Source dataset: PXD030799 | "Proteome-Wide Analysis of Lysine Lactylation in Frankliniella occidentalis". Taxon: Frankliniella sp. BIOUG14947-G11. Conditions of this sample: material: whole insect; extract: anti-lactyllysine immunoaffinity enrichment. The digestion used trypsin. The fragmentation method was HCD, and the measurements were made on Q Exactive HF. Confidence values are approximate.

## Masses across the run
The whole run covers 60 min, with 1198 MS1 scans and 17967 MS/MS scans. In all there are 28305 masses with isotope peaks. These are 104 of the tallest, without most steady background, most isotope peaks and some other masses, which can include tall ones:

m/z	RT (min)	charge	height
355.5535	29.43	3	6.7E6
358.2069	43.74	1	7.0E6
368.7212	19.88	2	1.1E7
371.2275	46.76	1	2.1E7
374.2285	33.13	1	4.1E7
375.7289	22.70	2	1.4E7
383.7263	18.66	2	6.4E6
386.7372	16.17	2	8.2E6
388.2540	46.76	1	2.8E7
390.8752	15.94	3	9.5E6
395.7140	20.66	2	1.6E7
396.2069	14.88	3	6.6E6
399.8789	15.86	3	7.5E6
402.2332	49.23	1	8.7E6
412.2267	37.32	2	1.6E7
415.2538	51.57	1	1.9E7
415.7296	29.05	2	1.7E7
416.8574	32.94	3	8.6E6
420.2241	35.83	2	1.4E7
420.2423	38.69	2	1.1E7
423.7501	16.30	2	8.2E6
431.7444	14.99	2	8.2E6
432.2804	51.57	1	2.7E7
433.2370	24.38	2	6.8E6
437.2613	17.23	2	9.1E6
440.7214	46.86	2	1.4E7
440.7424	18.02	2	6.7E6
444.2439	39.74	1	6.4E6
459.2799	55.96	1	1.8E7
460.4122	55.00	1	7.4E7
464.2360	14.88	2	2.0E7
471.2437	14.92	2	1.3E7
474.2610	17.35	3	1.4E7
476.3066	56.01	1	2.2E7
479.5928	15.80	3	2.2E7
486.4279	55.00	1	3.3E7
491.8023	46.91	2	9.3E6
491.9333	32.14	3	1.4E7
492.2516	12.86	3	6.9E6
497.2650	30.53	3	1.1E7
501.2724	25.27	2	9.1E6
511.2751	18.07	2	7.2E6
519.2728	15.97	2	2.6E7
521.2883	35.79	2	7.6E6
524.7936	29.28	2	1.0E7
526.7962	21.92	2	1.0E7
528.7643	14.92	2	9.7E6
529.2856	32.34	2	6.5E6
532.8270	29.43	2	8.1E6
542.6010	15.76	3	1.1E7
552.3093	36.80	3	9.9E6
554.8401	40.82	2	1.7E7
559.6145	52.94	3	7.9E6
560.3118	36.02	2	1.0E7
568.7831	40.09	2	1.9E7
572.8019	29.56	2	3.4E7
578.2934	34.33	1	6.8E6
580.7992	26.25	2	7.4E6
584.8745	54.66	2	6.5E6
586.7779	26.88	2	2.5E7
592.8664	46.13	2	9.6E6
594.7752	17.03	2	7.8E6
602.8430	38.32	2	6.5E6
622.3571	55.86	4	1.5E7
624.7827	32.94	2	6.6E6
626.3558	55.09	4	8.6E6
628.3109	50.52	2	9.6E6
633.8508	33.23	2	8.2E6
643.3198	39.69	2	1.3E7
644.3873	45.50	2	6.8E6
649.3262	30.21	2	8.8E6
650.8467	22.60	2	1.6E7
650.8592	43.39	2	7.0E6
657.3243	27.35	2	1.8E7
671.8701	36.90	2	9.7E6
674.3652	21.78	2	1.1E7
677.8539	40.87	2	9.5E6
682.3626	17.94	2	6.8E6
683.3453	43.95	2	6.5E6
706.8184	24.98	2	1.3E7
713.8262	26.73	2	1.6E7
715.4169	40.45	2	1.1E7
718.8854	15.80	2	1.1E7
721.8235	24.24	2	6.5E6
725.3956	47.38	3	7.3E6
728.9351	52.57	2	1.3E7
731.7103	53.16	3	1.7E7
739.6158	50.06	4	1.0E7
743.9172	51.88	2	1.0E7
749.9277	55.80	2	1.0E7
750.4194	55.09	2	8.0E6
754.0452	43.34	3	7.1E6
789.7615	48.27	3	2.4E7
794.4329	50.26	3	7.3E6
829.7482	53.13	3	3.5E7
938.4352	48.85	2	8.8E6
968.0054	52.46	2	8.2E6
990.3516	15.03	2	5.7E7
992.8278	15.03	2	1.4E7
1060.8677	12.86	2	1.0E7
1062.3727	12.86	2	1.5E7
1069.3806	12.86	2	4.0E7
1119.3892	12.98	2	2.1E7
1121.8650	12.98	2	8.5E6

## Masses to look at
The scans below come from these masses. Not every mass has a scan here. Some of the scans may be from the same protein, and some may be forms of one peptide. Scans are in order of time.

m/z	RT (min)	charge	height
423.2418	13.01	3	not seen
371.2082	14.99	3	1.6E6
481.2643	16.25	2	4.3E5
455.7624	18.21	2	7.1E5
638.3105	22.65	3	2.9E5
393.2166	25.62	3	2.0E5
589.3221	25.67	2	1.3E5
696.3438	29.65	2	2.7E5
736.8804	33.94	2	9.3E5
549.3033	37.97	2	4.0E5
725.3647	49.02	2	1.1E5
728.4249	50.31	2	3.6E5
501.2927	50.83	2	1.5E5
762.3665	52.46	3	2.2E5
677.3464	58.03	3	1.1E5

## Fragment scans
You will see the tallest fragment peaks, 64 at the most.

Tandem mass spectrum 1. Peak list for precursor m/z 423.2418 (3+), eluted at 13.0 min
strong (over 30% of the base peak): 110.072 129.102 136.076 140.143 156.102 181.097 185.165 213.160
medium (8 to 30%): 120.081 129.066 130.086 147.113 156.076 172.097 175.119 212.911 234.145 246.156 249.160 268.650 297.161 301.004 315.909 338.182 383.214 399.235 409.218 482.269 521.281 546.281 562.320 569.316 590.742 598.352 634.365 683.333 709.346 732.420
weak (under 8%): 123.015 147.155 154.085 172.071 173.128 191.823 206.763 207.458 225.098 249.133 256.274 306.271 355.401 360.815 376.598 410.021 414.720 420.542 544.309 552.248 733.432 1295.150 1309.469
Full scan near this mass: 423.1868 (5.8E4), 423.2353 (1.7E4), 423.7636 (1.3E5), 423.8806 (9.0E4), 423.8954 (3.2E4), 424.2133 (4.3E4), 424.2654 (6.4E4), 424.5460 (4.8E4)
Assignment: RLEHGIGK(+72.02)ASK [85%]
Protein: Uncharacterized protein LOC127750284 (LOC127750284, A0A9C6X1K6, Frankliniella occidentalis)
Fragment annotation: 147.113 y1+, 234.145 y2+, 562.320 y5+, 732.420 y7+, 399.235 b3+, 268.650 b4++, 297.161 b5++, 482.269 b8++, 129.102 y1-H2O+, 130.086 y1-NH3+, 544.309 y5-H2O+, 110.072 imm. H

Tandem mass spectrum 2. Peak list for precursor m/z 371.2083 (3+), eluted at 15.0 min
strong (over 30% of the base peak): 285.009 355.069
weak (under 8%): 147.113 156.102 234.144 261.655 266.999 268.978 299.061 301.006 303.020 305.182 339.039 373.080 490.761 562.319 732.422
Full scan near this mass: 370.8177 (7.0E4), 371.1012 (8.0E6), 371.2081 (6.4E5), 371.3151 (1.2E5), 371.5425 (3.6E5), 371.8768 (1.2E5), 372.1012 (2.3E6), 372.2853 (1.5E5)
Assignment: LEHGIGK(+72.02)ASK [40%]
Protein: Uncharacterized protein LOC127750284 (LOC127750284, A0A9C6X1K6, Frankliniella occidentalis), if the peptide is right
Fragment annotation: 147.113 y1+, 234.144 y2+, 305.182 y3+, 562.319 y5+, 732.422 y7+, 490.761 y9-H2O++

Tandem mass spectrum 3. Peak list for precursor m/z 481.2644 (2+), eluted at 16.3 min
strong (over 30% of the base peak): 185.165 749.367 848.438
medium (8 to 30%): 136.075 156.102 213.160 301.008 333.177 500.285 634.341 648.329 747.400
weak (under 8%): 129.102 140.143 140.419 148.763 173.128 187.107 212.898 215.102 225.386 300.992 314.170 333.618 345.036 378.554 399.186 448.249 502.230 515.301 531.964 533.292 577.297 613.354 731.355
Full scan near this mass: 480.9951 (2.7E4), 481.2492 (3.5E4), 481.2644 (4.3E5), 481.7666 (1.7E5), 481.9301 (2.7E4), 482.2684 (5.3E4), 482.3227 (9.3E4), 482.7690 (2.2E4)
Assignment: LVDTK(+72.02)GEK [90%]
Protein: Digestive cysteine proteinase 1 isoform X1 (LOC113212999, A0A6J1TAC5, Frankliniella occidentalis)
Fragment annotation: 333.177 y3+, 533.292 y4+, 634.341 y5+, 749.367 y6+, 848.438 y7+, 213.160 b2+, 129.102 y1-H2O+, 731.355 y6-H2O+, 185.165 a2+, 187.107 int. VD-CO, 215.102 int. VD

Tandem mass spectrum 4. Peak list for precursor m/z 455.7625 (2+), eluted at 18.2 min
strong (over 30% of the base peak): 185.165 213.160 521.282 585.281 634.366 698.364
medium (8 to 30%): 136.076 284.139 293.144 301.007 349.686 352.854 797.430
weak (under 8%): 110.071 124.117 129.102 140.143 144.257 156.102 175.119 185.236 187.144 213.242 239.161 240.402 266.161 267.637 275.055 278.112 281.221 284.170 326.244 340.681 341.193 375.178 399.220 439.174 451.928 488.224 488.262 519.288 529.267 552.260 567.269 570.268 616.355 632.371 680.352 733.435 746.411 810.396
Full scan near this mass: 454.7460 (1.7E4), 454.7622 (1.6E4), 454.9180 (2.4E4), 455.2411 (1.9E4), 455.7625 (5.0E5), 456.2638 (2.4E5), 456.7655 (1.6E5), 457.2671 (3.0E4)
Assignment: LVLPM(+15.99)GHK [99%]
Protein: Allergen Cr-PI-like (LOC113214392, A0A6J1TCU3, Frankliniella occidentalis)
Fragment annotation: 284.170 y2+, 341.193 y3+, 488.224 y4+, 585.281 y5+, 293.144 y5++, 698.364 y6+, 349.686 y6++, 797.430 y7+, 399.220 y7++, 213.160 b2+, 326.244 b3+, 129.102 y1-H2O+, 266.161 y2-H2O+, 521.282 y5-CH4SO+, 634.366 y6-CH4SO+, 733.435 y7-CH4SO+, 185.165 a2+, 439.174 int. PM(+15.99)GH, 110.071 imm. H

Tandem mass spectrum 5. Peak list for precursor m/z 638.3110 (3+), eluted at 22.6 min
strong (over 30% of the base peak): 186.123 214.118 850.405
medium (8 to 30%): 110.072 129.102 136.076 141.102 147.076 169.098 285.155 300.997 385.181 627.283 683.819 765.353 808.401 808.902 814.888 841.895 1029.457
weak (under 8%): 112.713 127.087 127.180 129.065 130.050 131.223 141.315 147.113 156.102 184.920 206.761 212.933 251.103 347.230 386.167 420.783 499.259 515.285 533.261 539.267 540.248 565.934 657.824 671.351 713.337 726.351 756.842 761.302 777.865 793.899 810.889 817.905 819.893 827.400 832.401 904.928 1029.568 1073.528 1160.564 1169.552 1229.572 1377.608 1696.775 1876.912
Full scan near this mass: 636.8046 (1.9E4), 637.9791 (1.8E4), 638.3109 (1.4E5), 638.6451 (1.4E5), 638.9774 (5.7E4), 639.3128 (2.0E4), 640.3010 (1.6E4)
Assignment: NVAVYHK(+72.02)DSTVSHQQQ [90%]
Protein: Allergen Cr-PI-like (LOC113214392, A0A6J1TCU3, Frankliniella occidentalis)
Fragment annotation: 147.076 y1+, 540.248 y4+, 627.283 y5+, 726.351 y6+, 827.400 y7+, 1029.457 y9+, 1229.572 y10+, 683.819 y11++, 765.353 y12++, 814.888 y13++, 850.405 y14++, 214.118 b2+, 285.155 b3+, 819.893 b14++, 129.065 y1-H2O+, 130.050 y1-NH3+, 385.181 y3-H2O+, 386.167 y3-NH3+, 756.842 y12-NH3++, 841.895 y14-NH3++, 1169.552 b10-H2O+, 810.889 b14-H2O++, 186.123 a2+, 110.072 imm. H, 136.076 imm. Y

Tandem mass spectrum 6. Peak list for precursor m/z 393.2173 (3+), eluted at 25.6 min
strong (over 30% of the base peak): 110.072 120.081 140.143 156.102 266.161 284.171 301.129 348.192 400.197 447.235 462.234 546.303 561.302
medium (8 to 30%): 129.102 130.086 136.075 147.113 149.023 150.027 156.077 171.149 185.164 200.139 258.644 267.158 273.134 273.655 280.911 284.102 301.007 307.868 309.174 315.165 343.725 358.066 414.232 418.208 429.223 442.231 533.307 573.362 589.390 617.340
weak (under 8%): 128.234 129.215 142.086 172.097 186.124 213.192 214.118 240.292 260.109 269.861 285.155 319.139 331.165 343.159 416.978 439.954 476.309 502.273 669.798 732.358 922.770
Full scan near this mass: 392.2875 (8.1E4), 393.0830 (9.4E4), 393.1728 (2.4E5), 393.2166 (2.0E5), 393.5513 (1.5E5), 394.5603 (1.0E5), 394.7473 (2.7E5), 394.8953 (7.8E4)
Assignment: FK(+72.02)NVAVYHK [90%]
Protein: Allergen Cr-PI-like (LOC113214392, A0A6J1TCU3, Frankliniella occidentalis)
Fragment annotation: 147.113 y1+, 284.171 y2+, 447.235 y3+, 546.303 y4+, 273.655 y4++, 617.340 y5+, 309.174 y5++, 348.192 b2+, 462.234 b3+, 561.302 b4+, 129.102 y1-H2O+, 130.086 y1-NH3+, 266.161 y2-H2O+, 429.223 y3-H2O+, 331.165 b2-NH3+, 533.307 a4+, 186.124 int. NV-CO, 214.118 int. NV, 273.134 int. YH-CO, 285.155 int. NVA, 301.129 int. YH, 315.165 int. K(+72.02)N, 400.197 int. VYH, 414.232 int. K(+72.02)NV, 110.072 imm. H, 120.081 imm. F, 136.075 imm. Y

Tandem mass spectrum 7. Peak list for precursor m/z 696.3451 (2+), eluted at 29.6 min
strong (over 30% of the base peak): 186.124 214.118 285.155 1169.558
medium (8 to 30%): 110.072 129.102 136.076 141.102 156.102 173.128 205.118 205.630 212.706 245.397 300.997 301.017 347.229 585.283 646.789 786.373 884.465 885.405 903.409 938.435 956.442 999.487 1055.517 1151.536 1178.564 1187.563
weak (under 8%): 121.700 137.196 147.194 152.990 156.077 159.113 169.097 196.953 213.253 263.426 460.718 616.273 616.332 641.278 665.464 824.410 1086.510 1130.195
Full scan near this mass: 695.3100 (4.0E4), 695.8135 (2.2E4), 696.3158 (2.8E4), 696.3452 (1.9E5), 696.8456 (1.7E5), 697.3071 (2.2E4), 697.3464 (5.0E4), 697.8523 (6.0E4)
Relative to scan 5, this peptide measures about 521.24 Da lighter. Recurring here: scan 5's b2+ and b3+. Moved by the same mass: that scan's y6+ to 205.118 (y2+ here).
Assignment: NVAVYHK(+72.02)DSTVS [90%]
Protein: Allergen Cr-PI-like (LOC113214392, A0A6J1TCU3, Frankliniella occidentalis)
Fragment annotation: 205.118 y2+, 1178.564 y10+, 214.118 b2+, 285.155 b3+, 884.465 b7+, 999.487 b8+, 1086.510 b9+, 1187.563 b10+, 1169.558 b10-H2O+, 585.283 b10-H2O++, 186.124 a2+, 616.273 int. YHK(+72.02)D, 110.072 imm. H, 136.076 imm. Y

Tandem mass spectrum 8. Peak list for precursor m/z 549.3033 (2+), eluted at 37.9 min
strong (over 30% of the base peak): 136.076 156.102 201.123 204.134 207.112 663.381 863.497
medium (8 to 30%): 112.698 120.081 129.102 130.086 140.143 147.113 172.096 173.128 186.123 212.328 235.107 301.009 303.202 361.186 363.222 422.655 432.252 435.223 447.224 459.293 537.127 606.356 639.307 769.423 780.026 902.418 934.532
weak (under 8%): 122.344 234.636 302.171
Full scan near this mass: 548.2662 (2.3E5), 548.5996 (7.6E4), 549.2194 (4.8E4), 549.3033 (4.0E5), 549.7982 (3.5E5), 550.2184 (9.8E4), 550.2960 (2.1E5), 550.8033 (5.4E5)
Assignment: YAK(+72.02)GFGVVGK [90%]
Protein: vitamin-K-epoxide reductase (warfarin-sensitive) (LOC113207895, A0A6J1SPF7, Frankliniella occidentalis)
Fragment annotation: 147.113 y1+, 204.134 y2+, 303.202 y3+, 459.293 y5+, 606.356 y6+, 663.381 y7+, 863.497 y8+, 432.252 y8++, 934.532 y9+, 235.107 b2+, 435.223 b3+, 639.307 b5+, 129.102 y1-H2O+, 130.086 y1-NH3+, 186.123 y2-H2O+, 207.112 a2+, 361.186 int. GFGV, 120.081 imm. F, 136.076 imm. Y

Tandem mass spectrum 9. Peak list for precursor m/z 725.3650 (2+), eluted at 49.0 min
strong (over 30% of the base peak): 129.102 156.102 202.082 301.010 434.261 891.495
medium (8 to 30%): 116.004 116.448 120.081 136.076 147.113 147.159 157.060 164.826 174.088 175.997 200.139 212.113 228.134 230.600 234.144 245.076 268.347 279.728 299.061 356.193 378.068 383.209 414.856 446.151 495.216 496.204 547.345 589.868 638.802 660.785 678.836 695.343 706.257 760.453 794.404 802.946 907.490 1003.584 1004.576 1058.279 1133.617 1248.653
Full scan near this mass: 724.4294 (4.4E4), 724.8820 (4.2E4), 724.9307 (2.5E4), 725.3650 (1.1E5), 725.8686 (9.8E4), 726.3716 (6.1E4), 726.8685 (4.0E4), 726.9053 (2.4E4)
Assignment: NSDEIMNVIK(+72.02)SK [90%]
Protein: NADH dehydrogenase [ubiquinone] flavoprotein 2, mitochondrial (LOC113215390, A0A6J1TDG2, Frankliniella occidentalis)
Fragment annotation: 147.113 y1+, 234.144 y2+, 434.261 y3+, 547.345 y4+, 760.453 y6+, 891.495 y7+, 1004.576 y8+, 1133.617 y9+, 1248.653 y10+, 202.082 b2+, 446.151 b4+, 129.102 y1-H2O+, 174.088 a2+, 245.076 int. DE

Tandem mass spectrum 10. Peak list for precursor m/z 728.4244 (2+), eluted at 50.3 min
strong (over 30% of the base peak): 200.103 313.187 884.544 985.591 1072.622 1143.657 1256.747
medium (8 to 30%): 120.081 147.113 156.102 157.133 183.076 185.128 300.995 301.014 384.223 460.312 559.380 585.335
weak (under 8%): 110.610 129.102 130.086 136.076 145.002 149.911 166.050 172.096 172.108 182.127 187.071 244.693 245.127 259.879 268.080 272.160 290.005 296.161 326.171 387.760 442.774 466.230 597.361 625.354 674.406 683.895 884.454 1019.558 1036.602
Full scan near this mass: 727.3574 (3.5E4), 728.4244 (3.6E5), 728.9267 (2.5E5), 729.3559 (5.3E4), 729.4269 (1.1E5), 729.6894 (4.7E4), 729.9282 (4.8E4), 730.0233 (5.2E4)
Assignment: AQLASTPLDVK(+72.02)LK [90%]
Protein: NADH-ubiquinone oxidoreductase 75 kDa subunit, mitochondrial (LOC113209434, A0A6J1SP85, Frankliniella occidentalis)
Fragment annotation: 147.113 y1+, 460.312 y3+, 559.380 y4+, 674.406 y5+, 884.544 y7+, 442.774 y7++, 985.591 y8+, 1072.622 y9+, 1143.657 y10+, 1256.747 y11+, 200.103 b2+, 313.187 b3+, 384.223 b4+, 129.102 y1-H2O+, 130.086 y1-NH3+, 683.895 y12-H2O++, 183.076 b2-NH3+, 296.161 b3-NH3+, 172.108 a2+, 157.133 int. LA-CO, 185.128 int. LA, 272.160 int. LAS, 326.171 int. PLD, 625.354 int. PLDVK(+72.02)

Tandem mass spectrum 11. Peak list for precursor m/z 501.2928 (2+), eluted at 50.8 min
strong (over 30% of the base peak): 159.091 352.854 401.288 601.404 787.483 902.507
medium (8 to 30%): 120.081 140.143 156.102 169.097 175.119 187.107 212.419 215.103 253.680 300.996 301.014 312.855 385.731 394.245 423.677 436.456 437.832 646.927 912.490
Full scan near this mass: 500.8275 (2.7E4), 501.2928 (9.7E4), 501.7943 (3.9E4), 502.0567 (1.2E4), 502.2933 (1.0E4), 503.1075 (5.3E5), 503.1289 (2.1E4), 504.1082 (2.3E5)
Assignment: VDWK(+72.02)IIR [90%]
Protein: NADH-ubiquinone oxidoreductase 75 kDa subunit, mitochondrial (LOC113209434, A0A6J1SP85, Frankliniella occidentalis)
Fragment annotation: 175.119 y1+, 401.288 y3+, 601.404 y4+, 787.483 y5+, 394.245 y5++, 902.507 y6+, 215.103 b2+, 385.731 y5-NH3++, 187.107 a2+, 159.091 imm. W

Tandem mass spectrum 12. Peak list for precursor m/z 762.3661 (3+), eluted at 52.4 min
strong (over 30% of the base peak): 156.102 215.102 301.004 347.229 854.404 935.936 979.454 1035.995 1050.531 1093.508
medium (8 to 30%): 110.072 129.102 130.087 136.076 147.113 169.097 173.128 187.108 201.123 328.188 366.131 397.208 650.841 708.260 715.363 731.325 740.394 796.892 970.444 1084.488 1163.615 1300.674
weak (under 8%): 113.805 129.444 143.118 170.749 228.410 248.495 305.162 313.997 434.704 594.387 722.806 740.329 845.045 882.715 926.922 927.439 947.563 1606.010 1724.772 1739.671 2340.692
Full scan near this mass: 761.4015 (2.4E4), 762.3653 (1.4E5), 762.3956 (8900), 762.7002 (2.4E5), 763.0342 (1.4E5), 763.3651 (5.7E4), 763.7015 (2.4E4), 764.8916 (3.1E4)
Assignment: VDLSYDYEHLGDDTTTLK(+72.02)K [85%]
Protein: NADH-ubiquinone oxidoreductase 75 kDa subunit, mitochondrial (LOC113209434, A0A6J1SP85, Frankliniella occidentalis)
Fragment annotation: 147.113 y1+, 347.229 y2+, 1050.531 y9+, 1163.615 y10+, 1300.674 y11+, 650.841 y11++, 715.363 y12++, 796.892 y13++, 854.404 y14++, 935.936 y15++, 979.454 y16++, 1035.995 y17++, 1093.508 y18++, 215.102 b2+, 328.188 b3+, 129.102 y1-H2O+, 130.087 y1-NH3+, 970.444 y16-H2O++, 397.208 b4-H2O+, 187.108 a2+, 173.128 int. LS-CO, 201.123 int. LS, 366.131 int. SYD, 110.072 imm. H, 136.076 imm. Y

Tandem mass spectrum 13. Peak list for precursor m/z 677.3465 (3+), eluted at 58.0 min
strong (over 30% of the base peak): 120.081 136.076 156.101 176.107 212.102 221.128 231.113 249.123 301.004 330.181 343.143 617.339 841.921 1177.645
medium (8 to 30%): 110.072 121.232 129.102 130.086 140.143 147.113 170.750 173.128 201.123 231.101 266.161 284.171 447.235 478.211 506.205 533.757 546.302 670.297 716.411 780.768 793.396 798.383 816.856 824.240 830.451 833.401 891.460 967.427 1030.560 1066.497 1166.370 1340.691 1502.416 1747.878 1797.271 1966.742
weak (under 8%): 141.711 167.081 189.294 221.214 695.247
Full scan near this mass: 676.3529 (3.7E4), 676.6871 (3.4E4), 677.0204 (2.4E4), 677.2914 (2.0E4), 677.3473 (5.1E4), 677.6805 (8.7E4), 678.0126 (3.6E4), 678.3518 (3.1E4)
Compared with scan 6, this peptide measures about 852.39 Da heavier. Shared peaks include scan 6's y1+, y2+, y3+, y4+ and y5+.
Assignment: FTVPNMYFK(+72.02)NVAVYHK [90%]
Protein: Allergen Cr-PI-like (LOC113214392, A0A6J1TCU3, Frankliniella occidentalis)
Fragment annotation: 147.113 y1+, 284.171 y2+, 447.235 y3+, 546.302 y4+, 617.339 y5+, 716.411 y6+, 830.451 y7+, 1030.560 y8+, 1177.645 y9+, 1340.691 y10+, 793.396 y12++, 841.921 y13++, 891.460 y14++, 249.123 b2+, 129.102 y1-H2O+, 130.086 y1-NH3+, 266.161 y2-H2O+, 833.401 y13-NH3++, 231.113 b2-H2O+, 330.181 b3-H2O+, 221.128 a2+, 173.128 int. TV-CO, 201.123 int. TV, 212.102 int. PN, 343.143 int. PNM, 506.205 int. PNMY, 110.072 imm. H, 120.081 imm. F, 136.076 imm. Y

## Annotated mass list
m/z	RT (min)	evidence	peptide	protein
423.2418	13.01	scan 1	RLEHGIGK(+72.02)ASK	Uncharacterized protein LOC127750284 (A0A9C6X1K6)
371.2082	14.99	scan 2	LEHGIGK(+72.02)ASK (only a guess)	Uncharacterized protein LOC127750284 (A0A9C6X1K6), if the peptide is right
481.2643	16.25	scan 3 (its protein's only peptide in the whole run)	LVDTK(+72.02)GEK	Digestive cysteine proteinase 1 isoform X1 (A0A6J1TAC5) (rests on one peptide)
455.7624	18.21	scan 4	LVLPM(+15.99)GHK	Allergen Cr-PI-like (A0A6J1TCU3)
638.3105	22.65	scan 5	NVAVYHK(+72.02)DSTVSHQQQ	Allergen Cr-PI-like (A0A6J1TCU3)
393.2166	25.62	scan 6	FK(+72.02)NVAVYHK	Allergen Cr-PI-like (A0A6J1TCU3)
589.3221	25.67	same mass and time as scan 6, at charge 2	FK(+72.02)NVAVYHK	Allergen Cr-PI-like (A0A6J1TCU3)
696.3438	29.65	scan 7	NVAVYHK(+72.02)DSTVS	Allergen Cr-PI-like (A0A6J1TCU3)
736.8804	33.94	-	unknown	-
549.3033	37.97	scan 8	YAK(+72.02)GFGVVGK	vitamin-K-epoxide reductase (warfarin-sensitive) (A0A6J1SPF7)
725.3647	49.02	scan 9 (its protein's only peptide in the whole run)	NSDEIMNVIK(+72.02)SK	NADH dehydrogenase [ubiquinone] flavoprotein 2, mitochondrial (A0A6J1TDG2) (rests on one peptide)
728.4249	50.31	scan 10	AQLASTPLDVK(+72.02)LK	NADH-ubiquinone oxidoreductase 75 kDa subunit, mitochondrial (A0A6J1SP85)
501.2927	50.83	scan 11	VDWK(+72.02)IIR	NADH-ubiquinone oxidoreductase 75 kDa subunit, mitochondrial (A0A6J1SP85)
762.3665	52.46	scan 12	VDLSYDYEHLGDDTTTLK(+72.02)K	NADH-ubiquinone oxidoreductase 75 kDa subunit, mitochondrial (A0A6J1SP85)
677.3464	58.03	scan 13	FTVPNMYFK(+72.02)NVAVYHK	Allergen Cr-PI-like (A0A6J1TCU3)

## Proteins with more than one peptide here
- Scans 4, 5, 6, 7 and 13: 5 peptides of Allergen Cr-PI-like (LOC113214392, A0A6J1TCU3, Frankliniella occidentalis). These scans cover residues 611-618 and 686-710 of its 747 residues.
- Scans 10, 11 and 12: 3 peptides of NADH-ubiquinone oxidoreductase 75 kDa subunit, mitochondrial (LOC113209434, A0A6J1SP85, Frankliniella occidentalis). These scans cover residues 442-460, 623-629 and 682-694 of its 727 residues.